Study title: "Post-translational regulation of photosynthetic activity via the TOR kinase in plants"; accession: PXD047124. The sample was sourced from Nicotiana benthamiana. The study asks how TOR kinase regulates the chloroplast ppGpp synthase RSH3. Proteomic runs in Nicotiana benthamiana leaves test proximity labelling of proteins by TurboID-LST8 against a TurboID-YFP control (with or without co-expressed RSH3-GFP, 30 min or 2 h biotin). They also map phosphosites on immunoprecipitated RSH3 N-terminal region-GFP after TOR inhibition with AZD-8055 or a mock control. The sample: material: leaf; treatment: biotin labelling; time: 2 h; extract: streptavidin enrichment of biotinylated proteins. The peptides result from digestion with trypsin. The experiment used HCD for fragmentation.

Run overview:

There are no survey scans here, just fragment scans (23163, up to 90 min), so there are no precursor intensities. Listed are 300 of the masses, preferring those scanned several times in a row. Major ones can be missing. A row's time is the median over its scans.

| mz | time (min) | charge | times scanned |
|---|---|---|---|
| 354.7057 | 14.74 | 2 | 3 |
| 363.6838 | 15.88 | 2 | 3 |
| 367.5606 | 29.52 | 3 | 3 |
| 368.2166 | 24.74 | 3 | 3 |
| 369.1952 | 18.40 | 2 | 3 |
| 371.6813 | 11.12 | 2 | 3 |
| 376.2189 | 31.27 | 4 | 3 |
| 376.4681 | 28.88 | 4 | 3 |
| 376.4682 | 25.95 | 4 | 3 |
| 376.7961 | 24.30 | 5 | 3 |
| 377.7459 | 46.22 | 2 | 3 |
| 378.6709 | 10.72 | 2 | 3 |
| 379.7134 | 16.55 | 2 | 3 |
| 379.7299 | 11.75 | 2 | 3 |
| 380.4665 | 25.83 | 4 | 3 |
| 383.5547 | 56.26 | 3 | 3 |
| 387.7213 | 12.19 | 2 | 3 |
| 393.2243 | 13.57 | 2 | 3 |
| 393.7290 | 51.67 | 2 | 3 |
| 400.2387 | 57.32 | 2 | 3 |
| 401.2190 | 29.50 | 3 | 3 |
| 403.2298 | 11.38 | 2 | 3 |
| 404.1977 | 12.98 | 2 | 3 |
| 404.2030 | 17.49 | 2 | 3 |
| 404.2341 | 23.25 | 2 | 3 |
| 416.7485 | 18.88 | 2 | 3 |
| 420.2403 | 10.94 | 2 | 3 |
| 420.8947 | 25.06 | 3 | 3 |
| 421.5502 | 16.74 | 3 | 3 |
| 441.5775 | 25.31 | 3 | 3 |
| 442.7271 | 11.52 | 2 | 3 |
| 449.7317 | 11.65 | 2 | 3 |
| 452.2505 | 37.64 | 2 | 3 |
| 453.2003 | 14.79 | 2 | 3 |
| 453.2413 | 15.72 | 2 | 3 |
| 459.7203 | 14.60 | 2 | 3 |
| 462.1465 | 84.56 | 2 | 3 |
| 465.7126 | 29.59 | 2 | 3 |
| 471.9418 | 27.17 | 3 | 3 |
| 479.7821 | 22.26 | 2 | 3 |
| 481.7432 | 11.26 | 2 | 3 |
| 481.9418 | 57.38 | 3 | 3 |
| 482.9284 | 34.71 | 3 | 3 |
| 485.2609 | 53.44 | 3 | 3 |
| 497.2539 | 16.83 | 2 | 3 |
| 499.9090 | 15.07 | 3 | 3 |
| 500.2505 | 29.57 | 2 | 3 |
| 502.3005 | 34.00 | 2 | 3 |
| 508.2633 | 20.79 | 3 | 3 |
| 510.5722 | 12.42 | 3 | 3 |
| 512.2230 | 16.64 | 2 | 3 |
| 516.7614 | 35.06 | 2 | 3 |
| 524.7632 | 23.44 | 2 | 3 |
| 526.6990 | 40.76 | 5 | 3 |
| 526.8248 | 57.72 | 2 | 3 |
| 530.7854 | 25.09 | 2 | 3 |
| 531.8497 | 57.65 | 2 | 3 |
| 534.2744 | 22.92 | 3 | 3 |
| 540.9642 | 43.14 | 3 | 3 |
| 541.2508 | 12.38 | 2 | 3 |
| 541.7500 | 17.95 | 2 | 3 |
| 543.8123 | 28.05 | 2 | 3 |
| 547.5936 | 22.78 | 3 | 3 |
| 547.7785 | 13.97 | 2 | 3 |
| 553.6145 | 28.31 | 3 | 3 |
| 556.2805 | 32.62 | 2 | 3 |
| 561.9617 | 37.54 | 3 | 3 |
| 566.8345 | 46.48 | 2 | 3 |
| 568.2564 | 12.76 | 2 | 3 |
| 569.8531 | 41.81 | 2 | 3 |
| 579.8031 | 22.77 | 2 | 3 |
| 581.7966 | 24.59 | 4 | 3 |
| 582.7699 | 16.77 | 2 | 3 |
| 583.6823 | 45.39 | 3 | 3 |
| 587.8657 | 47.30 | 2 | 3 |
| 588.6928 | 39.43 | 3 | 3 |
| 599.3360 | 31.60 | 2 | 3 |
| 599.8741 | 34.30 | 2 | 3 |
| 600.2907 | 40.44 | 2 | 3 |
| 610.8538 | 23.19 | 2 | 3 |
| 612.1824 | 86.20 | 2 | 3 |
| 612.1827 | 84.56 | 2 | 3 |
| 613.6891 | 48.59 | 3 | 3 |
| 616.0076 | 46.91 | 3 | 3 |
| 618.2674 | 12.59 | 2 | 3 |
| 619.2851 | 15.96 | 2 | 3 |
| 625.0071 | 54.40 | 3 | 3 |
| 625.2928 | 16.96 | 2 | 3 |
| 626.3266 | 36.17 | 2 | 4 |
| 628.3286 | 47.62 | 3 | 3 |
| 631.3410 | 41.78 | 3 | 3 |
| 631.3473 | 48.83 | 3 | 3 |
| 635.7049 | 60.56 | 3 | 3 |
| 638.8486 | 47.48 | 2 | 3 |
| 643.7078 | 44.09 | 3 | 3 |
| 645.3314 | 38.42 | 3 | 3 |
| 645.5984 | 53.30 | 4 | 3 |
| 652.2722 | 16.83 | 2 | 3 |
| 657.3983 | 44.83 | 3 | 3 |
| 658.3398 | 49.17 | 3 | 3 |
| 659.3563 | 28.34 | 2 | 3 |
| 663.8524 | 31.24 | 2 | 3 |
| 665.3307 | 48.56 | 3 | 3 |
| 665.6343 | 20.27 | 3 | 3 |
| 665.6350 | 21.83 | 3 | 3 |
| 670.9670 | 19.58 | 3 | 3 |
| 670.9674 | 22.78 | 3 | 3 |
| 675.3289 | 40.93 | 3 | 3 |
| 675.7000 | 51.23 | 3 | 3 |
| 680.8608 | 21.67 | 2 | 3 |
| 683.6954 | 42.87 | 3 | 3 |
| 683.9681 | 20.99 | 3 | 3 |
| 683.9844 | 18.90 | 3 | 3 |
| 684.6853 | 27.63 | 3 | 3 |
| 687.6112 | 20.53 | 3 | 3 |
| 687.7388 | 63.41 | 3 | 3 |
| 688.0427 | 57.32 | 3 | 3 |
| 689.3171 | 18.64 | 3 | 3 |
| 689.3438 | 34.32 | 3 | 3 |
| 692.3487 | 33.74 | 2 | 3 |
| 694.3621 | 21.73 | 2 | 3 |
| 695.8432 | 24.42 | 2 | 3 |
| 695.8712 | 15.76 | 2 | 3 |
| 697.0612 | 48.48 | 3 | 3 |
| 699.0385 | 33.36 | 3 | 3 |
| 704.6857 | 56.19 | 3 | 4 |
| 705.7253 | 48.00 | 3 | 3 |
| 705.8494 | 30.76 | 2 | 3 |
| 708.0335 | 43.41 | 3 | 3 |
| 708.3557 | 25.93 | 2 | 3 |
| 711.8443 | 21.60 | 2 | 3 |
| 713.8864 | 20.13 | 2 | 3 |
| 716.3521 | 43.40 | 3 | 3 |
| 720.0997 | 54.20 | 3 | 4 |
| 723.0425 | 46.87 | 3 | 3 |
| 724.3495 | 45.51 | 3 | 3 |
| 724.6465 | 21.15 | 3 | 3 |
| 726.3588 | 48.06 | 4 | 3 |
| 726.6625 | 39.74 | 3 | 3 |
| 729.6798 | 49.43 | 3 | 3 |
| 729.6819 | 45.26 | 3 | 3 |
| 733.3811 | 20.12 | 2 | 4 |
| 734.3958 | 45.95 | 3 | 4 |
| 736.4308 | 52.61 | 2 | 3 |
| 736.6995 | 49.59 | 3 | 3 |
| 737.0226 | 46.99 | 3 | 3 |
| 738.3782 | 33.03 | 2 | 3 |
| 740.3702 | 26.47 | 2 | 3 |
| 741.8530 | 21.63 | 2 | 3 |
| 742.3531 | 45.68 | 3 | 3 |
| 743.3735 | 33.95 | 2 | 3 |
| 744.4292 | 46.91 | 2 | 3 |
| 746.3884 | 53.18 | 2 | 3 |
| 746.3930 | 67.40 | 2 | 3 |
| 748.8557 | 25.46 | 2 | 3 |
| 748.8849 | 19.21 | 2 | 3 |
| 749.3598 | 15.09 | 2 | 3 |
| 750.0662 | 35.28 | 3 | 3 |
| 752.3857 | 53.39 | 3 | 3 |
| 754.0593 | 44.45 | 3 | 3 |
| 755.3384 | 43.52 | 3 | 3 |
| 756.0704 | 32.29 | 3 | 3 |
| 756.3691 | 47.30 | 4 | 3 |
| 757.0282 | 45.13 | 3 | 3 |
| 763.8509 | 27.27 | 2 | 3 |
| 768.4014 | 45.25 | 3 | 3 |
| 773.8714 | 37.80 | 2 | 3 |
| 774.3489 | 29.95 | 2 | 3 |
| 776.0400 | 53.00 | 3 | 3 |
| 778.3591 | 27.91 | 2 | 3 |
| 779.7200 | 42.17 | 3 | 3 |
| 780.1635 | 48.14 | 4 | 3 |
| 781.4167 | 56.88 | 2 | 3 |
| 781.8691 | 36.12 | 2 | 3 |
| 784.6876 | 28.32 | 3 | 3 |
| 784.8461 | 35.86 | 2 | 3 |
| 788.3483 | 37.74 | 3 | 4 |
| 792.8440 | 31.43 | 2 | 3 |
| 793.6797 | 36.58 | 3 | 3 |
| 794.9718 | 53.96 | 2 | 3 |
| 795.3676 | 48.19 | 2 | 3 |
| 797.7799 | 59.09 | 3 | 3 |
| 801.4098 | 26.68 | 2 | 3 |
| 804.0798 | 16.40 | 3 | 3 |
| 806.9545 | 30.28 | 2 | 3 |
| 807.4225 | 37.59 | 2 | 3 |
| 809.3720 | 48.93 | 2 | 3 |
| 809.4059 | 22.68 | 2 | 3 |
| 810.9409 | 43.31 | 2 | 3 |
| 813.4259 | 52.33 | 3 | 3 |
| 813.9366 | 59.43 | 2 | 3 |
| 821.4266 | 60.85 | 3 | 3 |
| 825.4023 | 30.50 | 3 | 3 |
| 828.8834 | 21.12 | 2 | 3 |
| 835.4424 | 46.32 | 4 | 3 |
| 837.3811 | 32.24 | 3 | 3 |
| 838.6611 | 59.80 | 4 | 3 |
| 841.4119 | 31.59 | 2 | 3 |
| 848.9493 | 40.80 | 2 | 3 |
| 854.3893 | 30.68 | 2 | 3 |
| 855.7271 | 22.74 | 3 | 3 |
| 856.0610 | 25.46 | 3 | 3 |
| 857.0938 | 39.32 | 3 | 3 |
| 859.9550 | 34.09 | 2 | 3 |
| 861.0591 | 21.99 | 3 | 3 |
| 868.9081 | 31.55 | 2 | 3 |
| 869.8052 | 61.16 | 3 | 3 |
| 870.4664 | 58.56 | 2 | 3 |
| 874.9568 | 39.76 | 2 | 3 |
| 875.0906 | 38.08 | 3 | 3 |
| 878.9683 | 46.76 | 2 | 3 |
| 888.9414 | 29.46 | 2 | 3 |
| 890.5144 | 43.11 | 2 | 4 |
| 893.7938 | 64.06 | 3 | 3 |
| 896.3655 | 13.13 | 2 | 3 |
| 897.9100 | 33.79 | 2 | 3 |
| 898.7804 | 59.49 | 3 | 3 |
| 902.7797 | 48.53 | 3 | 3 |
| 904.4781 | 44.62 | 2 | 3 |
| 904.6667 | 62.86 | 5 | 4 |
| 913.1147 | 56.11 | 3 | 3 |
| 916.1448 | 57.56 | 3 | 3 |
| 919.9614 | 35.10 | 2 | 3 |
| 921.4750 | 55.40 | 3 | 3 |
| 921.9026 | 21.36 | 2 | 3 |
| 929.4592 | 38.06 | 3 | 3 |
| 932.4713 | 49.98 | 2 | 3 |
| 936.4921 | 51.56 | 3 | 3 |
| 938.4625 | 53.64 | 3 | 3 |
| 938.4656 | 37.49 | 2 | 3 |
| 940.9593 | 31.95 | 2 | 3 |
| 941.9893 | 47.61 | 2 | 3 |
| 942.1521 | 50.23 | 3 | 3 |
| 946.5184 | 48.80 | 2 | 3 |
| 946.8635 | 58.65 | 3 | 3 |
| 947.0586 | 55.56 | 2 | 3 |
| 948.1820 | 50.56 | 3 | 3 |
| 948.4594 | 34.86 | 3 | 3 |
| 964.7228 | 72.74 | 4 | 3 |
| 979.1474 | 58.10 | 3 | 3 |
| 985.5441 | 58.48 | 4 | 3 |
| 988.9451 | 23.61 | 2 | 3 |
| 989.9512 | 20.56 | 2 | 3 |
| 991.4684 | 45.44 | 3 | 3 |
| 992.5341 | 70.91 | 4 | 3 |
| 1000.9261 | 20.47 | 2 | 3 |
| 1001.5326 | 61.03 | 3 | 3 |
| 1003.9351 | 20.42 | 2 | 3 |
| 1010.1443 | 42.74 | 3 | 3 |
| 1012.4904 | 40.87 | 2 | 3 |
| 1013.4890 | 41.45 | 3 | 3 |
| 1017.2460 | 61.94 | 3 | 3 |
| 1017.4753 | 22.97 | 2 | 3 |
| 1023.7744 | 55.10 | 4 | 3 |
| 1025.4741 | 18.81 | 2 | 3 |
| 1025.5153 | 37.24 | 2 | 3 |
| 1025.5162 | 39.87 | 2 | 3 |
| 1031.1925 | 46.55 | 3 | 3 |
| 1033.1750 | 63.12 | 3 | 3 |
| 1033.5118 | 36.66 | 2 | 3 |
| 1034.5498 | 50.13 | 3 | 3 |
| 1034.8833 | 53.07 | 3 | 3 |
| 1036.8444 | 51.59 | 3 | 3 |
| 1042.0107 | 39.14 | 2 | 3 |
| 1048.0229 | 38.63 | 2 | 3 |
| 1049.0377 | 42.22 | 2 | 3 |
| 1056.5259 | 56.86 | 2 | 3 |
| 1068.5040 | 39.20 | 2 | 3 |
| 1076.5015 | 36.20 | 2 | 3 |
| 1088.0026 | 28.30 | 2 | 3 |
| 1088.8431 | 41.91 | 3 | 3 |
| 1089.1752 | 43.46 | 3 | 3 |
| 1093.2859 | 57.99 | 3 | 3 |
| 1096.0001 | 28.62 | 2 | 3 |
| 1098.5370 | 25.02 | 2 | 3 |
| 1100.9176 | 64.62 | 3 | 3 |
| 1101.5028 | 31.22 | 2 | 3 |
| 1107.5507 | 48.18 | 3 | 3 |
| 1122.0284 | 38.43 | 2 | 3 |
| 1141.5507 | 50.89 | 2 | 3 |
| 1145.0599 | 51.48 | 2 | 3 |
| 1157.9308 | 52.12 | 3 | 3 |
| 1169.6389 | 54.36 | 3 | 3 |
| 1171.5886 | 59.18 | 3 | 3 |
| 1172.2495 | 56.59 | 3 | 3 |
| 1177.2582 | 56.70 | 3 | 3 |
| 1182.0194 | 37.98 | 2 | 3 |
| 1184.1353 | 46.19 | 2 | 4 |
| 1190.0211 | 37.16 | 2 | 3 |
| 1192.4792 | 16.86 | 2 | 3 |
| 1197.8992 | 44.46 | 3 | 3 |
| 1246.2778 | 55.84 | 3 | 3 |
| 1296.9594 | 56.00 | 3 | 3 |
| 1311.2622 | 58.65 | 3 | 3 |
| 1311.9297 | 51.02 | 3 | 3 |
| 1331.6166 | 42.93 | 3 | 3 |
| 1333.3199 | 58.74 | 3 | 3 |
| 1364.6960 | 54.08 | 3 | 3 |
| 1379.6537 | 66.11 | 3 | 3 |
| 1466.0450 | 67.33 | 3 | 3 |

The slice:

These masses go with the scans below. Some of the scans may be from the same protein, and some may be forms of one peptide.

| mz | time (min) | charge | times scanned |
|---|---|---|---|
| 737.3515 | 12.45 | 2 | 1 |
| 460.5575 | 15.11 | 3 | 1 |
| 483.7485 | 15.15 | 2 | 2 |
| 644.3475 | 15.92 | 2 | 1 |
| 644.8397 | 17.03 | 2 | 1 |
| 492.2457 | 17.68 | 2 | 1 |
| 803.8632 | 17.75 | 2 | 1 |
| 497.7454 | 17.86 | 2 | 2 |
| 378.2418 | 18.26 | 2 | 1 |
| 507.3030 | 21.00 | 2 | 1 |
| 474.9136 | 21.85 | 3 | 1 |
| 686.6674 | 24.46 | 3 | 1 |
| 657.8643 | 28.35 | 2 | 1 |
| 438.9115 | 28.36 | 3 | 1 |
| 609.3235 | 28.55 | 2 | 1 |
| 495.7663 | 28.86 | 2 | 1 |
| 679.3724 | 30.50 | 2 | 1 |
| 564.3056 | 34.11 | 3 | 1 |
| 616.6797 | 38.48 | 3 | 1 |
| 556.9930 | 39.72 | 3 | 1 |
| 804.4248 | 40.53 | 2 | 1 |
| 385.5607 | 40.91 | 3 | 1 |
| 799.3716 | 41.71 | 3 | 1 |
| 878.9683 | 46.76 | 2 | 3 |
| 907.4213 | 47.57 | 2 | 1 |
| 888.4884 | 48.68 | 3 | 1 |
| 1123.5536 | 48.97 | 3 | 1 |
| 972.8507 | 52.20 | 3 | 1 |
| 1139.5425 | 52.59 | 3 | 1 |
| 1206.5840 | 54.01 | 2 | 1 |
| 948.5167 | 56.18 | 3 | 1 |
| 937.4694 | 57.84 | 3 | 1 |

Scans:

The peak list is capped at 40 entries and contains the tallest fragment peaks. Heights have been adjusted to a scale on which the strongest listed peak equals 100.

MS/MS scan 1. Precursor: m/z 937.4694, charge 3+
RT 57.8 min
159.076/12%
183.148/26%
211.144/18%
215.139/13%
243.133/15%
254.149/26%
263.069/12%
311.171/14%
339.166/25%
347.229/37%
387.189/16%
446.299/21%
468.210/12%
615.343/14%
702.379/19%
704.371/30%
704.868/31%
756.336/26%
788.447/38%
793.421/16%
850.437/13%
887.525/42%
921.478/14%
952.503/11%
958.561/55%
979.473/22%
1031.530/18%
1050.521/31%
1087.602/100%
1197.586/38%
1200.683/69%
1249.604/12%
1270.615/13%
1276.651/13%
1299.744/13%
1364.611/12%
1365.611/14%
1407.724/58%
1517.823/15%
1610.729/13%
Interpretation: GTLDYEDLKDVDM[+15.9949]VIEAVNEVVSLK
Match probability: 0.99
Source protein: Peroxisomal fatty acid beta-oxidation multifunctional protein AIM1-like (LOC104235287, A0A1U7XCC7, Nicotiana sylvestris)
What each peak is: 159.076 -> b2+, 215.139 -> y4-NH3++, 243.133 -> internal IE, 254.149 -> b3-H2O+, 263.069 -> internal DM[+15.9949], 347.229 -> y3+, 387.189 -> b4+, 446.299 -> y4+, 756.336 -> b13++, 788.447 -> y7+, 887.525 -> y8+, 952.503 -> y17++, 958.561 -> y9+, 1087.602 -> y10+, 1200.683 -> y11+, 1249.604 -> b11+, 1299.744 -> y12+, 1364.611 -> b12+, 1365.611 -> b12+ iso1, 1610.729 -> b14+

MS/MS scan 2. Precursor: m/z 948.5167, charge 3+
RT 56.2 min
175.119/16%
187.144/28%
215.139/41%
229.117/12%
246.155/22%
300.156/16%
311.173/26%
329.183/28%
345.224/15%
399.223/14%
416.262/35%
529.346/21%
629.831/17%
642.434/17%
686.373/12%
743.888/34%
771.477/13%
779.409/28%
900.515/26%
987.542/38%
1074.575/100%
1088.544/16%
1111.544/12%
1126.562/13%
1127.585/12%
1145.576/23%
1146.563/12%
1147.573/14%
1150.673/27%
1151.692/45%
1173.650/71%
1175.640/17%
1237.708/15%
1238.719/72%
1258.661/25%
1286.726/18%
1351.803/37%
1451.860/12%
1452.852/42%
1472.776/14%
Interpretation: TITSEEGKELGLIDAIVSSEELLAVAR
Match probability: 0.99
Source protein: Peroxisomal fatty acid beta-oxidation multifunctional protein AIM1-like (LOC104235287, A0A1U7XCC7, Nicotiana sylvestris)
What each peak is: 175.119 -> y1+, 187.144 -> a2+, 215.139 -> b2+, 229.117 -> internal ID, 246.155 -> y2+, 300.156 -> internal ELG, 345.224 -> y3+, 399.223 -> internal GLID, 416.262 -> y4+, 529.346 -> y5+, 629.831 -> b12++, 642.434 -> y6+, 686.373 -> b13++, 743.888 -> b14++, 771.477 -> y7+, 779.409 -> b15++, 900.515 -> y8+, 987.542 -> y9+, 1074.575 -> y10+, 1088.544 -> b10+, 1145.576 -> b11+, 1173.650 -> y11+, 1258.661 -> b12+, 1286.726 -> y12+, 1472.776 -> y14+

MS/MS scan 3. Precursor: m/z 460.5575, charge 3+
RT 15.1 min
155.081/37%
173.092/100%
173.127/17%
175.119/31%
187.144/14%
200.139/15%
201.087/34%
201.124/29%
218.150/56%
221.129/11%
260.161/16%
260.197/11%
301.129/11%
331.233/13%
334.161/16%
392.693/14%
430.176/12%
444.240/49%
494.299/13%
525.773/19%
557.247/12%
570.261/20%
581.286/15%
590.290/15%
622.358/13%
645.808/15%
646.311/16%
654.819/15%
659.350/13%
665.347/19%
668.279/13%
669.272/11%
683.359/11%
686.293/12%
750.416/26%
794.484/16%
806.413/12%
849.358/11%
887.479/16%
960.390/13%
Interpretation: AEEYHQQYLAK
Match probability: 0.99
Source protein: Peptide methionine sulfoxide reductase (LOC104235451, A0A1U7XKP6, Nicotiana sylvestris)
What each peak is: 173.092 -> a2+, 200.139 -> y2-H2O+, 201.087 -> b2+, 201.124 -> y2-NH3+, 218.150 -> y2+, 301.129 -> internal YH, 331.233 -> y3+, 430.176 -> internal EYH, 444.240 -> y7++, 494.299 -> y4+, 525.773 -> y8++, 557.247 -> internal YHQQ, 581.286 -> y9-H2O++, 590.290 -> y9++, 622.358 -> y5+, 645.808 -> y10-H2O++, 646.311 -> y10-NH3++, 654.819 -> y10++, 750.416 -> y6+, 887.479 -> y7+

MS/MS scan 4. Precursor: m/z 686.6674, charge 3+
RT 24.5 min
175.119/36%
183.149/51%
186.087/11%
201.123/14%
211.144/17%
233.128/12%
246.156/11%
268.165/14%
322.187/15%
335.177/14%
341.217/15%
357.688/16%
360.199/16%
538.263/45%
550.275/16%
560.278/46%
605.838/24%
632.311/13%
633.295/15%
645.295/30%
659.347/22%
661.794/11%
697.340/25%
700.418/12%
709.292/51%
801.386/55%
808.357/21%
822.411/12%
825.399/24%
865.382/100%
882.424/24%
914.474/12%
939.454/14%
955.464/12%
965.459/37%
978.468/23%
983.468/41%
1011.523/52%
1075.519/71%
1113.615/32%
Interpretation: ALHGGNFQGTPIGVSM[+15.9949]DNAR
Match probability: 0.99
Source protein: Phenylalanine ammonia-lyase (P45733, Nicotiana tabacum) (or a close relative)
What each peak is: 175.119 -> y1+, 183.149 -> internal PI-CO, 186.087 -> internal QG, 211.144 -> internal PI, 246.156 -> y2+, 268.165 -> internal PIG, 322.187 -> b3+, 360.199 -> y3+, 538.263 -> y10++, 550.275 -> b6+, 645.295 -> y6-CH4SO+, 697.340 -> b7+, 709.292 -> y6+, 801.386 -> y8-CH4SO+, 808.357 -> y7+, 825.399 -> b8+, 865.382 -> y8+, 882.424 -> b9+, 914.474 -> y9-CH4SO+, 965.459 -> b10-H2O+, 978.468 -> y9+, 983.468 -> b10+, 1011.523 -> y10-CH4SO+, 1075.519 -> y10+

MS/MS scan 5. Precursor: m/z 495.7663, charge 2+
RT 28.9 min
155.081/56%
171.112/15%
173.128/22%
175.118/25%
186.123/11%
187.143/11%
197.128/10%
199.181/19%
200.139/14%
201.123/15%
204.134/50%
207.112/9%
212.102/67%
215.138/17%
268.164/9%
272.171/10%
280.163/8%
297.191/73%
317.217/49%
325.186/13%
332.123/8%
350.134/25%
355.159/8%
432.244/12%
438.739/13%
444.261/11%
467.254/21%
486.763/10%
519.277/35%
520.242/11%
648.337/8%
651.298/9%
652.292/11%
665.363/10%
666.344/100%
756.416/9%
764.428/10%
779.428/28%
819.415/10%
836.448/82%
Interpretation: GPGLFSDIGK
Match probability: 0.99
Source protein: Voltage-dependent anion-selective channel protein (LOC107826311, A0A1S4D5S3, Nicotiana tabacum)
What each peak is: 155.081 -> b2+, 171.112 -> internal GL, 186.123 -> y2-H2O+, 204.134 -> y2+, 212.102 -> b3+, 268.164 -> internal PGL, 297.191 -> a4+, 317.217 -> y3+, 325.186 -> b4+, 332.123 -> internal FSD-H2O, 350.134 -> internal FSD, 432.244 -> y4+, 467.254 -> y9++, 486.763 -> precursor-H2O++, 519.277 -> y5+, 648.337 -> y6-H2O+, 666.344 -> y6+, 779.428 -> y7+, 819.415 -> y8-NH3+, 836.448 -> y8+

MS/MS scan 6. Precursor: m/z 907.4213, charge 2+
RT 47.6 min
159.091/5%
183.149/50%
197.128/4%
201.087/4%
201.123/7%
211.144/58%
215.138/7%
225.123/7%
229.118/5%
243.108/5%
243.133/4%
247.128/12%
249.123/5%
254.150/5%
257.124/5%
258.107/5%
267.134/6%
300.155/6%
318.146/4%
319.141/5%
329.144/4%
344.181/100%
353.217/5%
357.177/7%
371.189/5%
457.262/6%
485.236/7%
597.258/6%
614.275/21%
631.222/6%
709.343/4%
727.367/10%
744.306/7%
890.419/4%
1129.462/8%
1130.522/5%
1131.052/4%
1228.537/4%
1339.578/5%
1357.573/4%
Interpretation: DLQQEIDDGDVEIPLD
Match probability: 0.99
Source protein: 60S ribosomal protein L12 (LOC104217092, A0A1U7VUF9, Nicotiana sylvestris)
What each peak is: 183.149 -> internal IP-CO, 201.123 -> a2+, 211.144 -> internal IP, 215.138 -> internal EI-CO, 225.123 -> internal EI-H2O, 229.118 -> b2+, 243.133 -> internal EI, 247.128 -> y2+, 257.124 -> internal QQ, 258.107 -> internal QE, 344.181 -> y3+, 357.177 -> b3+, 371.189 -> internal QEI, 457.262 -> y4+, 485.236 -> b4+, 597.258 -> b5-NH3+, 614.275 -> b5+, 709.343 -> b6-H2O+, 727.367 -> b6+, 1129.462 -> b10+, 1228.537 -> b11+, 1339.578 -> b12-H2O+, 1357.573 -> b12+

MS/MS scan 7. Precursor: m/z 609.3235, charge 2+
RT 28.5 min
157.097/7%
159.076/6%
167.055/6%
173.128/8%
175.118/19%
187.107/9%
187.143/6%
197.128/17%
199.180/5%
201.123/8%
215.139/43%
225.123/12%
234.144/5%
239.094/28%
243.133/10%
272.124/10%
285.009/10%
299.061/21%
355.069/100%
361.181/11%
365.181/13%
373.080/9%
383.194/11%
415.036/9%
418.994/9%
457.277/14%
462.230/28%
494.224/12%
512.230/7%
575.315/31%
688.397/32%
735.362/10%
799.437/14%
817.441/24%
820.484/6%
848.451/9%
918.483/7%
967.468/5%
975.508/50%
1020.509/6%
Interpretation: ELGTELLTGER
Match probability: 0.99
Source protein: a variant or close relative of Phenylalanine ammonia-lyase (P45733, Nicotiana tabacum)
What each peak is: 159.076 -> internal GT, 175.118 -> y1+, 215.139 -> a2+, 225.123 -> b2-H2O+, 243.133 -> b2+, 361.181 -> y3+, 383.194 -> b4-H2O+, 462.230 -> y4+, 512.230 -> b5-H2O+, 575.315 -> y5+, 688.397 -> y6+, 799.437 -> y7-H2O+, 817.441 -> y7+, 918.483 -> y8+, 975.508 -> y9+

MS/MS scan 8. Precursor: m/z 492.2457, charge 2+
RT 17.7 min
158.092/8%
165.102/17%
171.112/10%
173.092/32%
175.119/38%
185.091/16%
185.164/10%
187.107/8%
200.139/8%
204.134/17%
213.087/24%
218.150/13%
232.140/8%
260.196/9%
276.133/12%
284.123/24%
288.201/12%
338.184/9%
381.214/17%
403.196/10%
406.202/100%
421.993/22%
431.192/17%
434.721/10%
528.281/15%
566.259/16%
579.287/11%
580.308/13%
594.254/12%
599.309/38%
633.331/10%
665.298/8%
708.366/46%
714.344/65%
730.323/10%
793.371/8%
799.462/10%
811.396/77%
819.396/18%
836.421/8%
Interpretation: TAPDAFYAK
Match probability: 0.99
Source protein: alanine transaminase (LOC104232014, A0A1U7XAD2, Nicotiana sylvestris)
What each peak is: 173.092 -> b2+, 185.091 -> internal PD-CO, 200.139 -> y2-H2O+, 213.087 -> internal PD, 218.150 -> y2+, 284.123 -> internal APD, 381.214 -> y3+, 406.202 -> y7++, 431.192 -> internal PDAF, 528.281 -> y4+, 594.254 -> internal PDAFY, 714.344 -> y6+, 811.396 -> y7+

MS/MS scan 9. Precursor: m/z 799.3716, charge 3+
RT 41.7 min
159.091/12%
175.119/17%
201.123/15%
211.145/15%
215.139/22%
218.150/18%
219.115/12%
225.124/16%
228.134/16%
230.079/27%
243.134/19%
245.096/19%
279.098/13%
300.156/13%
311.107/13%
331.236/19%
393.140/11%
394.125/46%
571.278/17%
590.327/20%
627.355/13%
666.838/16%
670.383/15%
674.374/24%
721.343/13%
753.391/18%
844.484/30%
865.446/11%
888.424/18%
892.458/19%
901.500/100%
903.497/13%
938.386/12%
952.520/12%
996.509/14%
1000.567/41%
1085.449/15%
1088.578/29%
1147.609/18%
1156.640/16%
Interpretation: YDDLSEQSFYM[+15.9949]VGGIDEVIAK isolated at M+1
Match probability: 0.99
Source protein: ATP synthase subunit beta (LOC104222954, A0A1U7W1V5, Nicotiana sylvestris)
What each peak is: 201.123 -> y2-NH3+, 218.150 -> y2+, 228.134 -> internal GGI, 279.098 -> b2+, 311.107 -> internal YM[+15.9949], 331.236 -> y3+, 394.125 -> b3+, 674.374 -> y6+, 844.484 -> y8+, 901.500 -> y9+, 938.386 -> b8+, 1000.567 -> y10+, 1085.449 -> b9+, 1147.609 -> y11+

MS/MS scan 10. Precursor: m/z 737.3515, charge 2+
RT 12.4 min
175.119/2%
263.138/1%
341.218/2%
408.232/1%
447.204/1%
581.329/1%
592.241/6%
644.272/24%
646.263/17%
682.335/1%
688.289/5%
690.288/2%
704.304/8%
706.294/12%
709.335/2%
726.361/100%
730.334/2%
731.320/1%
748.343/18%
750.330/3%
Interpretation: unknown

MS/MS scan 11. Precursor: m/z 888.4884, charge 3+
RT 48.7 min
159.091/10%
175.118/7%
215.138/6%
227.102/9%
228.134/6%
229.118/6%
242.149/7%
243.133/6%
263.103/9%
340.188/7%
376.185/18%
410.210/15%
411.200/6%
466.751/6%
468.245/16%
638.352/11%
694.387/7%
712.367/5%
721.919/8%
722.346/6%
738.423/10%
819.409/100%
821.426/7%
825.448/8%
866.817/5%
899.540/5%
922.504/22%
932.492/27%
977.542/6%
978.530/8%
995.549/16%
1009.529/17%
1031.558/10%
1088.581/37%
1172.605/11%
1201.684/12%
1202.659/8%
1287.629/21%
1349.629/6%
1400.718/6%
Interpretation: ISTPNAQLGLPELQLGVLPGFGGTQR
Match probability: 0.40
What each peak is: 175.118 -> y1+, 215.138 -> internal EL-CO, 227.102 -> internal PE, 242.149 -> internal QL, 243.133 -> internal EL, 340.188 -> internal LPE, 410.210 -> y8++, 411.200 -> internal PNAQ, 466.751 -> y9++, 468.245 -> internal PELQ, 638.352 -> internal PELQLG, 712.367 -> b7+, 721.919 -> y14++, 722.346 -> y7+, 819.409 -> y8+, 825.448 -> b8+, 932.492 -> y9+, 977.542 -> b10-H2O+, 978.530 -> b10-NH3+, 995.549 -> b10+, 1031.558 -> y10+, 1088.581 -> y11+, 1201.684 -> y12+

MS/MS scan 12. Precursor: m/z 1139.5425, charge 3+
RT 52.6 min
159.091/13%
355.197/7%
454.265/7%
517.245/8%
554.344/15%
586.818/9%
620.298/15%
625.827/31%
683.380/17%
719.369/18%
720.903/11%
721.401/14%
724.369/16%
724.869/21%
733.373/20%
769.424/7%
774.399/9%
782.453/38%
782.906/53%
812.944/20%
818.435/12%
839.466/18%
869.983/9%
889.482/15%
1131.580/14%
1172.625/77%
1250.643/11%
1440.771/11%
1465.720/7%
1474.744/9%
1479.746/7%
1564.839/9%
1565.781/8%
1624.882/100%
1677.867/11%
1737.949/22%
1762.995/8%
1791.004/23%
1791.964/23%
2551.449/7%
Interpretation: AC[+57.0215]TALGDYGGGDNAFSSLWDALPSVAVVGGQSSGK isolated at M+2
Match probability: 0.55
Source protein: Dynamin-related protein 1E-like (LOC104245072, A0A1U7YAG0, Nicotiana sylvestris), if the peptide is right
What each peak is: 159.091 -> immonium W, 355.197 -> internal PSVA, 454.265 -> internal PSVAV, 517.245 -> b5+, 586.818 -> y13++, 620.298 -> y7+, 719.369 -> y8+, 818.435 -> y9+, 889.482 -> y10+, 1172.625 -> y13+

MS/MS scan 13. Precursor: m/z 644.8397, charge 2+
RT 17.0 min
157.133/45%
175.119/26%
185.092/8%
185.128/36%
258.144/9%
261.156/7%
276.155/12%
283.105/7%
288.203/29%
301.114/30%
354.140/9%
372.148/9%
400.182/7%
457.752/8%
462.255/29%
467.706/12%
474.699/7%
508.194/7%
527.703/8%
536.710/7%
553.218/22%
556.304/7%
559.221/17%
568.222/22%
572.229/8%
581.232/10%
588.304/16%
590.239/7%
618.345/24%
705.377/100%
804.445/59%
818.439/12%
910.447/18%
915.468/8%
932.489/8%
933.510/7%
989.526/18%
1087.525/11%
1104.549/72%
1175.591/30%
Interpretation: IAN[+0.9840]GQVSGVSVEK
Match probability: 0.99
Source protein: Methyltransferase (LOC104213645, A0A1U7VHZ1, Nicotiana sylvestris)
What each peak is: 157.133 -> a2+, 185.128 -> b2+, 258.144 -> y2-H2O+, 276.155 -> y2+, 301.114 -> internal N[+0.9840]GQ, 372.148 -> internal AN[+0.9840]GQ, 400.182 -> internal N[+0.9840]GQV, 457.752 -> y9-H2O++, 462.255 -> y4+, 588.304 -> y12++, 618.345 -> y6+, 705.377 -> y7+, 804.445 -> y8+, 989.526 -> y10+, 1087.525 -> y11-NH3+, 1104.549 -> y11+, 1175.591 -> y12+

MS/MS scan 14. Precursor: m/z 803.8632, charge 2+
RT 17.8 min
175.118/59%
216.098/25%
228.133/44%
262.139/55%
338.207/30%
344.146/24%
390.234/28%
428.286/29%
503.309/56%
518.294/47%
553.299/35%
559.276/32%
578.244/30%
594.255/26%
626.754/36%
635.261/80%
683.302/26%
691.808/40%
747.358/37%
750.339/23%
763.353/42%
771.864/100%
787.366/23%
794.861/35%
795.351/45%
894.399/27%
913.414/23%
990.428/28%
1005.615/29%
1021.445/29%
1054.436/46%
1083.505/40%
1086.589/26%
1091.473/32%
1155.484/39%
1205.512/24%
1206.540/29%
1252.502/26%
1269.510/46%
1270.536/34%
Interpretation: [-17.0265]-QIINTC[+57.0215]M[+15.9949]NDQKDK
Match probability: 0.99
Source protein: Elongation factor 2 (LOC104247157, A0A1U7YHJ7, Nicotiana sylvestris)
What each peak is: 216.098 -> internal NT, 228.133 -> internal IN, 262.139 -> y2+, 338.207 -> b3+, 390.234 -> y3+, 518.294 -> y4+, 553.299 -> b5+, 578.244 -> y9++, 626.754 -> y10-NH3++, 635.261 -> y10++, 683.302 -> y11-NH3++, 691.808 -> y11++, 747.358 -> y6+, 771.864 -> precursor-CH4SO++, 794.861 -> precursor-H2O++, 795.351 -> precursor-NH3++, 894.399 -> y7+, 990.428 -> y8-CH4SO+, 1054.436 -> y8+, 1091.473 -> y9-CH4SO+, 1155.484 -> y9+, 1252.502 -> y10-NH3+, 1269.510 -> y10+

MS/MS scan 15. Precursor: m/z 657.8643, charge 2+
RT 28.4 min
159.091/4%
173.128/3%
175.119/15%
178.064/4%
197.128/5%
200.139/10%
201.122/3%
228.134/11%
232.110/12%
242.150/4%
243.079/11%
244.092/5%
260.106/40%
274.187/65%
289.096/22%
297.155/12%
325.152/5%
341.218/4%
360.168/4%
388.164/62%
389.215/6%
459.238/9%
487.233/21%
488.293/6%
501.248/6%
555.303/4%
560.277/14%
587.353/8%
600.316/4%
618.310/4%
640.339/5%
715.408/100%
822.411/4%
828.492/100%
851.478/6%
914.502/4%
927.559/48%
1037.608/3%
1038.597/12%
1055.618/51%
Interpretation: VC[+57.0215]QVIGAVVDVR
Match probability: 0.99
Source protein: ATP synthase subunit beta (LOC104222954, A0A1U7W1V5, Nicotiana sylvestris)
What each peak is: 175.119 -> y1+, 200.139 -> internal QV-CO, 228.134 -> internal QV, 232.110 -> a2+, 242.150 -> internal IGA, 260.106 -> b2+, 274.187 -> y2+, 289.096 -> internal C[+57.0215]Q, 341.218 -> internal QVI, 360.168 -> a3+, 388.164 -> b3+, 389.215 -> y3+, 459.238 -> a4+, 487.233 -> b4+, 501.248 -> internal C[+57.0215]QVI, 587.353 -> y5+, 600.316 -> b5+, 715.408 -> y7+, 828.492 -> y8+, 927.559 -> y9+, 1037.608 -> y10-H2O+, 1038.597 -> y10-NH3+, 1055.618 -> y10+

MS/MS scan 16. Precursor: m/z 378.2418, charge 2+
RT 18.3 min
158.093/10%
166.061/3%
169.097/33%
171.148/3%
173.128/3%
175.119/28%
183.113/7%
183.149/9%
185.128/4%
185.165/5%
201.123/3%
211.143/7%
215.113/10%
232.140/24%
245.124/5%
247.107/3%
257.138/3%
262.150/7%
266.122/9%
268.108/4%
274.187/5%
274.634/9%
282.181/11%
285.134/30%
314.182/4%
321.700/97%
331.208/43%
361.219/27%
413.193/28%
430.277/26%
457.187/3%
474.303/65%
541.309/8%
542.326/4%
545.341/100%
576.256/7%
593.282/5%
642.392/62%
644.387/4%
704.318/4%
Interpretation: IPAIVSR
Match probability: 0.99
Source protein: alanine transaminase (LOC104232014, A0A1U7XAD2, Nicotiana sylvestris)
What each peak is: 158.093 -> y1-NH3+, 169.097 -> internal PA, 175.119 -> y1+, 183.149 -> a2+, 185.128 -> internal AI, 211.143 -> b2+, 245.124 -> y2-NH3+, 262.150 -> y2+, 282.181 -> b3+, 321.700 -> y6++, 361.219 -> y3+, 474.303 -> y4+, 545.341 -> y5+, 642.392 -> y6+
Apparently also in the isolation window: FHQYQVVGR [z=3] - 232.140 -> y2+, 285.134 -> b2+, 331.208 -> y3+, 413.193 -> b3+, 430.277 -> y4+, 576.256 -> b4+, 704.318 -> b5+

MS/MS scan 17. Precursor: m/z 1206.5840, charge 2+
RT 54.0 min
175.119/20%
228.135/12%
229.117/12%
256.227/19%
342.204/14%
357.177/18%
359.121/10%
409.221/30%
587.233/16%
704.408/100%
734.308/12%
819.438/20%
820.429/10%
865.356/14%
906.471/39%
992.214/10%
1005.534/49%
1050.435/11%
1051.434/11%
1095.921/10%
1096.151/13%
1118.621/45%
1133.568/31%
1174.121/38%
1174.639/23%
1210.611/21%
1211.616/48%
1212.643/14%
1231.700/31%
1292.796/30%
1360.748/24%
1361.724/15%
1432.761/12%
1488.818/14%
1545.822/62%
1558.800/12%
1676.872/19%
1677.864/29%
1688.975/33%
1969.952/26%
Interpretation: DLQDDFMGGAEIIVSDPVVSFR isolated at M+2
Match probability: 0.99
Source protein: Elongation factor 2 (LOC104247157, A0A1U7YHJ7, Nicotiana sylvestris)
What each peak is: 175.119 -> y1+, 229.117 -> b2+, 357.177 -> b3+, 359.121 -> internal QDD, 409.221 -> y3+, 587.233 -> b5+, 704.408 -> y6+, 734.308 -> b6+, 819.438 -> y7+, 865.356 -> b7+, 906.471 -> y8+, 1005.534 -> y9+, 1050.435 -> b10+, 1051.434 -> b10+ iso1, 1118.621 -> y10+, 1231.700 -> y11+, 1360.748 -> y12+, 1488.818 -> y14+, 1545.822 -> y15+, 1676.872 -> y16+, 1677.864 -> y16+ iso1

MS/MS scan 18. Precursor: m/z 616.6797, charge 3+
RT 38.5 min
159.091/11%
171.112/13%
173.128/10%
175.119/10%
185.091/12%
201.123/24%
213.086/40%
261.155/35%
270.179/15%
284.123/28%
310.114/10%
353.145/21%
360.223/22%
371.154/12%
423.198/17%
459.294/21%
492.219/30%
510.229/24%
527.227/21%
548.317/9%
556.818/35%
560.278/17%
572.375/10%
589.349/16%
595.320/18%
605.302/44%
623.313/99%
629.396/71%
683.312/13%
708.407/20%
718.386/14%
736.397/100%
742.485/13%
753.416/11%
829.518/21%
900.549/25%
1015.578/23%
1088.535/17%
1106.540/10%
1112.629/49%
Interpretation: HGDISLLPDASIGLVVNK
Match probability: 0.99
Source protein: Peroxisomal fatty acid beta-oxidation multifunctional protein AIM1-like (LOC104235287, A0A1U7XCC7, Nicotiana sylvestris)
What each peak is: 171.112 -> internal IG, 173.128 -> internal IS-CO, 185.091 -> internal PD-CO, 201.123 -> internal IS, 213.086 -> internal PD, 261.155 -> y2+, 270.179 -> internal GLV, 284.123 -> internal PDA, 310.114 -> b3+, 360.223 -> y3+, 371.154 -> internal PDAS, 423.198 -> b4+, 459.294 -> y4+, 492.219 -> b5-H2O+, 510.229 -> b5+, 556.818 -> y11++, 572.375 -> y5+, 595.320 -> a6+, 605.302 -> b6-H2O+, 623.313 -> b6+, 629.396 -> y6+, 708.407 -> a7+, 718.386 -> b7-H2O+, 736.397 -> b7+, 742.485 -> y7+, 829.518 -> y8+, 900.549 -> y9+, 1015.578 -> y10+, 1088.535 -> b11-H2O+, 1106.540 -> b11+, 1112.629 -> y11+

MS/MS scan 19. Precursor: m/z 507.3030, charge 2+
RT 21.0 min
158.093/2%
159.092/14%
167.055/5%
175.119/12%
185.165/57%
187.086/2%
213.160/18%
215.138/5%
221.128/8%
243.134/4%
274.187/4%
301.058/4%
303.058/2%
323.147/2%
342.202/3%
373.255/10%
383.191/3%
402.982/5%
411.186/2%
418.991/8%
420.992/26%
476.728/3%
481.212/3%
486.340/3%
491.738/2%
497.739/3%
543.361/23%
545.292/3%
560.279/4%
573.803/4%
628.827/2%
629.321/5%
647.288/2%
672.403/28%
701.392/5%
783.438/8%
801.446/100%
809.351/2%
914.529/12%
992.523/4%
Interpretation: VIEEGIVVR
Match probability: 0.99
Source protein: Peroxisomal fatty acid beta-oxidation multifunctional protein AIM1-like (LOC104235287, A0A1U7XCC7, Nicotiana sylvestris)
What each peak is: 158.093 -> y1-NH3+, 175.119 -> y1+, 185.165 -> a2+, 213.160 -> b2+, 215.138 -> internal IE-CO, 243.134 -> internal IE, 274.187 -> y2+, 342.202 -> b3+, 373.255 -> y3+, 486.340 -> y4+, 543.361 -> y5+, 672.403 -> y6+, 783.438 -> y7-H2O+, 801.446 -> y7+, 914.529 -> y8+

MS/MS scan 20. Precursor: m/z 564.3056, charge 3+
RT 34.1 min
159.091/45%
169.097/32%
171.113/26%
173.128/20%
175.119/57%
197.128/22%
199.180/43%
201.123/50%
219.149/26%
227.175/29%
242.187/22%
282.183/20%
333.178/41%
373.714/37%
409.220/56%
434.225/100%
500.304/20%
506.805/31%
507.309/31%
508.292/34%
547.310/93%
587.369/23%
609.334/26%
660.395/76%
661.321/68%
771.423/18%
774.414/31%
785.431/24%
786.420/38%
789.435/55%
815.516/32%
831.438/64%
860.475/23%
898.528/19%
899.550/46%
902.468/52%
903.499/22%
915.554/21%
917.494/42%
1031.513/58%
Interpretation: FVREELGAELLTGEK
Match probability: 0.99
Source protein: Phenylalanine ammonia-lyase (P45733, Nicotiana tabacum)
What each peak is: 171.113 -> internal LG, 199.180 -> internal LL-CO, 219.149 -> a2+, 227.175 -> internal LL, 333.178 -> y3+, 434.225 -> y4+, 547.310 -> y5+, 660.395 -> y6+, 771.423 -> y7-H2O+, 774.414 -> b6+, 789.435 -> y7+, 831.438 -> b7+, 860.475 -> y8+, 902.468 -> b8+, 917.494 -> y9+, 1031.513 -> b9+

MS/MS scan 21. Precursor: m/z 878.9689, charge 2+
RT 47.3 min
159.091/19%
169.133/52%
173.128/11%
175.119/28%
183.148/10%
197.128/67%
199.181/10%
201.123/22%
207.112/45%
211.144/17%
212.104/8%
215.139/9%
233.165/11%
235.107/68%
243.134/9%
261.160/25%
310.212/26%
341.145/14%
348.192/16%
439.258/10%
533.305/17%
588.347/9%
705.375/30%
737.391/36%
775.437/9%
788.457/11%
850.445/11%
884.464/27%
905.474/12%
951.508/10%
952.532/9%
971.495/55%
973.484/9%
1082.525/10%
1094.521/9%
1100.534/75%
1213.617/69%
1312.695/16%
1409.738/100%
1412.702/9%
Interpretation: AYLPVIESFGFSGTLR
Match probability: 0.99
Source protein: Elongation factor 2 (LOC104247157, A0A1U7YHJ7, Nicotiana sylvestris)
What each peak is: 169.133 -> internal PV-CO, 175.119 -> y1+, 183.148 -> internal LP-CO, 197.128 -> internal PV, 207.112 -> a2+, 211.144 -> internal LP, 215.139 -> internal TL, 235.107 -> b2+, 243.134 -> internal IE, 310.212 -> internal LPV, 348.192 -> b3+, 439.258 -> internal PVIE, 533.305 -> y5+, 705.375 -> y13++, 737.391 -> y7+, 884.464 -> y8+, 971.495 -> y9+, 1082.525 -> y10-H2O+, 1100.534 -> y10+, 1213.617 -> y11+, 1312.695 -> y12+, 1409.738 -> y13+

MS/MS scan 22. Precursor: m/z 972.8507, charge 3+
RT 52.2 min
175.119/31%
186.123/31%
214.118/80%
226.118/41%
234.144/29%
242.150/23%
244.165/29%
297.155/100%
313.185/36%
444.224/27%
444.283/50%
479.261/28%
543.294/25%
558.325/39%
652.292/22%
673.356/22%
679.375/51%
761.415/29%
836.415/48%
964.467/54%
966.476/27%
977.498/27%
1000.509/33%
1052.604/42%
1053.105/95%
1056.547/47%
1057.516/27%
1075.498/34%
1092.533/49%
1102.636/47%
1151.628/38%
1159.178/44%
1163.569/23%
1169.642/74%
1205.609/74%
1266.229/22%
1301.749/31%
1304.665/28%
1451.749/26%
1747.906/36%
Interpretation: QLLGISSVEEIPAQFVLQQYDNPLSK
Match probability: 0.99
Source protein: Protein transport protein SEC24 B-like (LOC107827176, A0AC58SHX9, Nicotiana tabacum)
What each peak is: 234.144 -> y2+, 242.150 -> b2+, 297.155 -> internal PAQ, 444.224 -> internal PAQF, 444.283 -> y4+, 543.294 -> internal PAQFV, 558.325 -> y5+, 673.356 -> y6+, 836.415 -> y7+, 964.467 -> y8+, 1056.547 -> b10+, 1075.498 -> y9-NH3+, 1092.533 -> y9+, 1151.628 -> b11-H2O+, 1169.642 -> b11+, 1205.609 -> y10+, 1304.665 -> y11+, 1451.749 -> y12+, 1747.906 -> y15+

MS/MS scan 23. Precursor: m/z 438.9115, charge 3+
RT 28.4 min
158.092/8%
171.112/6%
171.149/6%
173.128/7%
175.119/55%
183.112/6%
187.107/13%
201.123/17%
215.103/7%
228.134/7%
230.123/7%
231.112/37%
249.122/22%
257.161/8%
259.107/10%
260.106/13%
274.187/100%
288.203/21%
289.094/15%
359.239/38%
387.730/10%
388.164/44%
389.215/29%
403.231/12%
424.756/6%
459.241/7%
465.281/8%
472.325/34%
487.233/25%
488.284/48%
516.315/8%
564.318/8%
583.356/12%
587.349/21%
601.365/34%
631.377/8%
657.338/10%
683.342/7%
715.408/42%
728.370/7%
The same neutral mass as scan 15, in a different charge state and at about the same time. Recurring here: that scan's b2+, b3+, b4+, y1+, y2+, y3+, y5+ and y7+.
Interpretation: VC[+57.0215]QVIGAVVDVR
Match probability: 0.99
Source protein: ATP synthase subunit beta (LOC104222954, A0A1U7W1V5, Nicotiana sylvestris)
What each peak is: 158.092 -> y1-NH3+, 171.112 -> internal IG, 175.119 -> y1+, 187.107 -> internal VD-CO, 215.103 -> internal VD, 228.134 -> internal QV, 257.161 -> y2-NH3+, 260.106 -> b2+, 274.187 -> y2+, 289.094 -> internal C[+57.0215]Q, 388.164 -> b3+, 389.215 -> y3+, 459.241 -> a4+, 487.233 -> b4+, 488.284 -> y4+, 587.349 -> y5+, 657.338 -> b6+, 715.408 -> y7+, 728.370 -> b7+

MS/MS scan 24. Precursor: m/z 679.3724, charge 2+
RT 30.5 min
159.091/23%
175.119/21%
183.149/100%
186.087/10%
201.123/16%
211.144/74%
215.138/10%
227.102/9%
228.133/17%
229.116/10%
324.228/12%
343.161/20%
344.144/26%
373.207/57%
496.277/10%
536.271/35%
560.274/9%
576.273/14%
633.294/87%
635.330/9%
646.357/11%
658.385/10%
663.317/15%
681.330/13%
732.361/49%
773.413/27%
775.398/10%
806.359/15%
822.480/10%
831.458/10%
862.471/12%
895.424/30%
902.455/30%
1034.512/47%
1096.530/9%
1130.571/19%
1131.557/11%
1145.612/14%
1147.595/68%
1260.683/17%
Interpretation: PLLGDVQVYPEK
Match probability: 0.99
Source protein: Elongation factor 2 (LOC104247157, A0A1U7YHJ7, Nicotiana sylvestris)
What each peak is: 183.149 -> a2+, 211.144 -> b2+, 227.102 -> internal PE, 228.133 -> internal VQ, 324.228 -> b3+, 343.161 -> internal DVQ, 373.207 -> y3+, 496.277 -> b5+, 536.271 -> y4+, 822.480 -> b8+, 862.471 -> y7+, 1034.512 -> y9+, 1130.571 -> y10-NH3+, 1147.595 -> y10+, 1260.683 -> y11+

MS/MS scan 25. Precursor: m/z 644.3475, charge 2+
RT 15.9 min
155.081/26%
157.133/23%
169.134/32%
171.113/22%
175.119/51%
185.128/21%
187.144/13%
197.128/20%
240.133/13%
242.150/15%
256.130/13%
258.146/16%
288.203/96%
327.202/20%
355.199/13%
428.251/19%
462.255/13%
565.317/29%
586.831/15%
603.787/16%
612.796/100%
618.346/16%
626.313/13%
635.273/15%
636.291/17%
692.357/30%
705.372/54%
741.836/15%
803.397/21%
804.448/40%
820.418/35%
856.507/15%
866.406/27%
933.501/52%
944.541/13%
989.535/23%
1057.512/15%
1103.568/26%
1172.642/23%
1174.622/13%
Relative to scan 13, this peptide measures about 0.98 Da lighter. Shared peaks include scan 13's b2+, y4+, y6+, y7+, y8+ and y10+. Shifted by that mass: that scan's y11+ to 1103.568.
Interpretation: IANGQVSGVSVEK
Match probability: 0.99
Source protein: Methyltransferase (LOC104213645, A0A1U7VHZ1, Nicotiana sylvestris)
What each peak is: 157.133 -> a2+, 185.128 -> b2+, 258.146 -> y2-H2O+, 462.255 -> y4+, 618.346 -> y6+, 705.372 -> y7+, 804.448 -> y8+, 989.535 -> y10+, 1103.568 -> y11+

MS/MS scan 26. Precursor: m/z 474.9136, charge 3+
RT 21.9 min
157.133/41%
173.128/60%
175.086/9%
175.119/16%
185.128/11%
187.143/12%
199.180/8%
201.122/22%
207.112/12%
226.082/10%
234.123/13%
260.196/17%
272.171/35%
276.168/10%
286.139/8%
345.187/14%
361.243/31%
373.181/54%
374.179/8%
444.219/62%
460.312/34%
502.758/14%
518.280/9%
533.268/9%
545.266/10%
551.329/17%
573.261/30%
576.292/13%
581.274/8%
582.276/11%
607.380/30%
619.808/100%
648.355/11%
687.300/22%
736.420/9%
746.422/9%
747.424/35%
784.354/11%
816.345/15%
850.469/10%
Interpretation: AISFSIDRPSSSR
Match probability: 0.90
Source protein: catechol oxidase (LOC104218546, A0A1U7VZE2, Nicotiana sylvestris)
What each peak is: 157.133 -> a2+, 175.119 -> y1+, 185.128 -> b2+, 345.187 -> y6++, 502.758 -> y9++, 533.268 -> y5+, 576.292 -> y10++, 619.808 -> y11++

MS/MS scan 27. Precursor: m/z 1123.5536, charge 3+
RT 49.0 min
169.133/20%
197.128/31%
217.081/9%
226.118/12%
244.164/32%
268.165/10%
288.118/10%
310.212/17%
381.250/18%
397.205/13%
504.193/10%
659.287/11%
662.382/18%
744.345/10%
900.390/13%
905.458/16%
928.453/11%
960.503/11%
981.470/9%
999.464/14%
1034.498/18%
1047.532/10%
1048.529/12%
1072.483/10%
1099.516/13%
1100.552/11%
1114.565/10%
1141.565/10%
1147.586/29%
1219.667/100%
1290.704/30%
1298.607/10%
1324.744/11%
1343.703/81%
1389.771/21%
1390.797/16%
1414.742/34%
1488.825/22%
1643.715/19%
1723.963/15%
Interpretation: not identified

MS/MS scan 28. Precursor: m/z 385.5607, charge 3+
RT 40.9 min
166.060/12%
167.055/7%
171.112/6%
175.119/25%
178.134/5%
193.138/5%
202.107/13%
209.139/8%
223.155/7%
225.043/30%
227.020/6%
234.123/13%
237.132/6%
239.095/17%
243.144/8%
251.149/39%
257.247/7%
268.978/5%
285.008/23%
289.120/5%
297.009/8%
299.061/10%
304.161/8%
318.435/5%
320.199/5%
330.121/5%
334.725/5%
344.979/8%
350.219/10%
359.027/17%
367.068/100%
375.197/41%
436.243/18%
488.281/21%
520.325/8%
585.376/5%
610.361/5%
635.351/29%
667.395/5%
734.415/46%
Interpretation: GLLHVFLAER
Match probability: 0.99
Source protein: Peroxisomal fatty acid beta-oxidation multifunctional protein AIM1-like (LOC104235287, A0A1U7XCC7, Nicotiana sylvestris)
What each peak is: 171.112 -> b2+, 175.119 -> y1+, 304.161 -> y2+, 350.219 -> internal LHV, 375.197 -> y3+, 436.243 -> y7++, 488.281 -> y4+, 520.325 -> b5+, 635.351 -> y5+, 667.395 -> b6+, 734.415 -> y6+

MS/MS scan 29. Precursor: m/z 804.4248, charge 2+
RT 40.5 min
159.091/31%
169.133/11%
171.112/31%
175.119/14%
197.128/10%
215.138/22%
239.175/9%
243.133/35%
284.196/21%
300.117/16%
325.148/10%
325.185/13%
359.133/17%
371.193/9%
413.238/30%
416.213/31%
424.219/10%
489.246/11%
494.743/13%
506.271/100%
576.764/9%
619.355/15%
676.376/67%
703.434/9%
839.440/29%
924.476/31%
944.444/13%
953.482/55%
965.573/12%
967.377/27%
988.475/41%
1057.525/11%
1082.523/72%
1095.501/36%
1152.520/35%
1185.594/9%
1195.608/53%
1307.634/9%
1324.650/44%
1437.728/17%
Interpretation: AVIELENYGLPFSR
Match probability: 0.99
Source protein: Succinate dehydrogenase [ubiquinone] flavoprotein subunit, mitochondrial (LOC104241425, A0A1U7Y5Z6, Nicotiana sylvestris)
What each peak is: 171.112 -> b2+, 175.119 -> y1+, 215.138 -> internal IE-CO, 243.133 -> internal IE, 284.196 -> b3+, 413.238 -> b4+, 489.246 -> y4-NH3+, 506.271 -> y4+, 619.355 -> y5+, 676.376 -> y6+, 839.440 -> y7+, 953.482 -> y8+, 1082.523 -> y9+, 1195.608 -> y10+, 1307.634 -> y11-NH3+, 1324.650 -> y11+, 1437.728 -> y12+

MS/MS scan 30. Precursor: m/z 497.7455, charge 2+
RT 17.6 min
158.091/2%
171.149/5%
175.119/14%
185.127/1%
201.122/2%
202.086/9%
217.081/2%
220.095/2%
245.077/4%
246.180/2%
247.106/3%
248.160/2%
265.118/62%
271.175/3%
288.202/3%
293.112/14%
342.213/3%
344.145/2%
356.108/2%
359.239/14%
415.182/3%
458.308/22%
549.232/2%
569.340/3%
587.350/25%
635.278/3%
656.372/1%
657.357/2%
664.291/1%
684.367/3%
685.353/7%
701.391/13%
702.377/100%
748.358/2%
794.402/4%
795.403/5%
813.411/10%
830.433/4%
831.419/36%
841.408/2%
Interpretation: unknown
Several fragments fit a peptide of similar m/z: YENEVALR [z=2] - 175.119 -> y1+, 288.202 -> y2+, 293.112 -> b2+, 359.239 -> y3+, 458.308 -> y4+, 587.350 -> y5+, 701.391 -> y6+, 830.433 -> y7+

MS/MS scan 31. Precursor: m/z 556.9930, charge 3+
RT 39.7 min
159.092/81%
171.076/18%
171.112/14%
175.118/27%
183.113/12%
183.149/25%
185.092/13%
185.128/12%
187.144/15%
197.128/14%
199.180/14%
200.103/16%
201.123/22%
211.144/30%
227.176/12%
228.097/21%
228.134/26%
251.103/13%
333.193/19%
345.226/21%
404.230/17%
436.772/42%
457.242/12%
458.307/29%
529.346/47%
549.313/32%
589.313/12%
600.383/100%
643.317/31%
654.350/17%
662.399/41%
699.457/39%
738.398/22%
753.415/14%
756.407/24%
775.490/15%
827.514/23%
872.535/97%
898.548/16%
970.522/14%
Interpretation: LGGETLTVAQVAAIAVR
Match probability: 0.99
Source protein: a variant or close relative of Phenylalanine ammonia-lyase (P45733, Nicotiana tabacum)
What each peak is: 171.112 -> b2+, 175.118 -> y1+, 228.134 -> b3+, 345.226 -> y3+, 458.307 -> y4+, 529.346 -> y5+, 600.383 -> y6+, 654.350 -> b7-H2O+, 699.457 -> y7+, 753.415 -> b8-H2O+, 827.514 -> y8+, 898.548 -> y9+, 970.522 -> b10+

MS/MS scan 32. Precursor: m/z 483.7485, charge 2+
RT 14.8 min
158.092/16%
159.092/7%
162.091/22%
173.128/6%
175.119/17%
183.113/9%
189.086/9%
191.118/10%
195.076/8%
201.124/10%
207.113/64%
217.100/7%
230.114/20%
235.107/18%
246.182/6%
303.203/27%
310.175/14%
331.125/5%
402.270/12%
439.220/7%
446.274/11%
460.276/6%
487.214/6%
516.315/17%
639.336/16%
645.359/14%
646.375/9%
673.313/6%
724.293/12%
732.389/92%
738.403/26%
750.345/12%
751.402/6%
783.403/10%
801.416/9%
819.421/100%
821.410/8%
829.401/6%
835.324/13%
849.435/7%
Interpretation: FSSENVGVK
Match probability: 0.99
Source protein: Cysteine proteinase 3 (LOC104224819, A0A1U7W460, Nicotiana sylvestris)
What each peak is: 207.113 -> a2+, 217.100 -> b2-H2O+, 235.107 -> b2+, 246.182 -> y2+, 303.203 -> y3+, 331.125 -> internal SEN, 402.270 -> y4+, 516.315 -> y5+, 645.359 -> y6+, 732.389 -> y7+, 801.416 -> y8-H2O+, 819.421 -> y8+

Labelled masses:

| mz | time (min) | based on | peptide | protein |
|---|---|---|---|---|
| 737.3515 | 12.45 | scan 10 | no label | - |
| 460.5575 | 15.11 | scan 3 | AEEYHQQYLAK | Peptide methionine sulfoxide reductase (A0A1U7XKP6) |
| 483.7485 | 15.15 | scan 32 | FSSENVGVK | Cysteine proteinase 3 (A0A1U7W460) |
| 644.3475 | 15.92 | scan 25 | IANGQVSGVSVEK | Methyltransferase (A0A1U7VHZ1) |
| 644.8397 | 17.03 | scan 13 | IAN[+0.9840]GQVSGVSVEK | Methyltransferase (A0A1U7VHZ1) |
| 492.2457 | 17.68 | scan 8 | TAPDAFYAK | alanine transaminase (A0A1U7XAD2) |
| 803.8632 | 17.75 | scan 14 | [-17.0265]-QIINTC[+57.0215]M[+15.9949]NDQKDK | Elongation factor 2 (A0A1U7YHJ7) |
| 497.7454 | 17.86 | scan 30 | no label | - |
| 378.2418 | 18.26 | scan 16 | IPAIVSR | alanine transaminase (A0A1U7XAD2) |
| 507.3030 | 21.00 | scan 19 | VIEEGIVVR | Peroxisomal fatty acid beta-oxidation multifunctional protein AIM1-like (A0A1U7XCC7) |
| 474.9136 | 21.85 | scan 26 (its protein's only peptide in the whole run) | AISFSIDRPSSSR | catechol oxidase (A0A1U7VZE2) (rests on one peptide) |
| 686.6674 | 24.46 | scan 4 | ALHGGNFQGTPIGVSM[+15.9949]DNAR | Phenylalanine ammonia-lyase (P45733) (or a close relative) |
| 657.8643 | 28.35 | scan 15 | VC[+57.0215]QVIGAVVDVR | ATP synthase subunit beta (A0A1U7W1V5) |
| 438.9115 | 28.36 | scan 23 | VC[+57.0215]QVIGAVVDVR | ATP synthase subunit beta (A0A1U7W1V5) |
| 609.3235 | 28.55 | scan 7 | ELGTELLTGER | a variant or close relative of Phenylalanine ammonia-lyase (P45733) |
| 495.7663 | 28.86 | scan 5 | GPGLFSDIGK | Voltage-dependent anion-selective channel protein (A0A1S4D5S3) |
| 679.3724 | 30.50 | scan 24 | PLLGDVQVYPEK | Elongation factor 2 (A0A1U7YHJ7) |
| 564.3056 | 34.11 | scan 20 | FVREELGAELLTGEK | Phenylalanine ammonia-lyase (P45733) |
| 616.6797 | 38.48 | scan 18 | HGDISLLPDASIGLVVNK | Peroxisomal fatty acid beta-oxidation multifunctional protein AIM1-like (A0A1U7XCC7) |
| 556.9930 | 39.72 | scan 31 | LGGETLTVAQVAAIAVR | a variant or close relative of Phenylalanine ammonia-lyase (P45733) |
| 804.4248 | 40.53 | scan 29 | AVIELENYGLPFSR | Succinate dehydrogenase [ubiquinone] flavoprotein subunit, mitochondrial (A0A1U7Y5Z6) |
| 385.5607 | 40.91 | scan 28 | GLLHVFLAER | Peroxisomal fatty acid beta-oxidation multifunctional protein AIM1-like (A0A1U7XCC7) |
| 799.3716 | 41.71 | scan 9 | YDDLSEQSFYM[+15.9949]VGGIDEVIAK isolated at M+1 | ATP synthase subunit beta (A0A1U7W1V5) |
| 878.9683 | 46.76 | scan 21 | AYLPVIESFGFSGTLR | Elongation factor 2 (A0A1U7YHJ7) |
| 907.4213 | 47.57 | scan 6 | DLQQEIDDGDVEIPLD | 60S ribosomal protein L12 (A0A1U7VUF9) |
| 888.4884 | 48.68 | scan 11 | ISTPNAQLGLPELQLGVLPGFGGTQR (only a guess) | - |
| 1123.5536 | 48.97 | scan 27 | no label | - |
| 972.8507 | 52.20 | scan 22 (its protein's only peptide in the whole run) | QLLGISSVEEIPAQFVLQQYDNPLSK | Protein transport protein SEC24 B-like (A0AC58SHX9) (rests on one peptide) |
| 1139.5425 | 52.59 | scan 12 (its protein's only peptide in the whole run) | AC[+57.0215]TALGDYGGGDNAFSSLWDALPSVAVVGGQSSGK isolated at M+2 (uncertain) | Dynamin-related protein 1E-like (A0A1U7YAG0), if the peptide is right (rests on one peptide) |
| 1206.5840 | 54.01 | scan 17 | DLQDDFMGGAEIIVSDPVVSFR isolated at M+2 | Elongation factor 2 (A0A1U7YHJ7) |
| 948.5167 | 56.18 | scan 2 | TITSEEGKELGLIDAIVSSEELLAVAR | Peroxisomal fatty acid beta-oxidation multifunctional protein AIM1-like (A0A1U7XCC7) |
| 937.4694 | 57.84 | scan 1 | GTLDYEDLKDVDM[+15.9949]VIEAVNEVVSLK | Peroxisomal fatty acid beta-oxidation multifunctional protein AIM1-like (A0A1U7XCC7) |

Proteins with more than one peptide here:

- Scans 1, 2, 18, 19 and 28: 5 peptides of Peroxisomal fatty acid beta-oxidation multifunctional protein AIM1-like (LOC104235287, A0A1U7XCC7, Nicotiana sylvestris). These scans cover residues 77-94, 169-195, 277-286, 374-398 and 634-642 of its 710 residues.
- Scans 4, 7, 20 and 31: 4 peptides of Phenylalanine ammonia-lyase (P45733, Nicotiana tabacum) or of its close relatives.
- Scans 8 and 16: 2 peptides of alanine transaminase (LOC104232014, A0A1U7XAD2, Nicotiana sylvestris). These scans cover residues 461-469 and 505-511 of its 525 residues.
- Scans 9, 15 and 23: 2 peptides of ATP synthase subunit beta (LOC104222954, A0A1U7W1V5, Nicotiana sylvestris). These scans cover residues 92-103 and 530-550 of its 560 residues.
- Scans 14, 17, 21 and 24: 4 peptides of Elongation factor 2 (LOC104247157, A0A1U7YHJ7, Nicotiana sylvestris). These scans cover residues 195-206, 281-293, 544-565 and 771-786 of its 850 residues.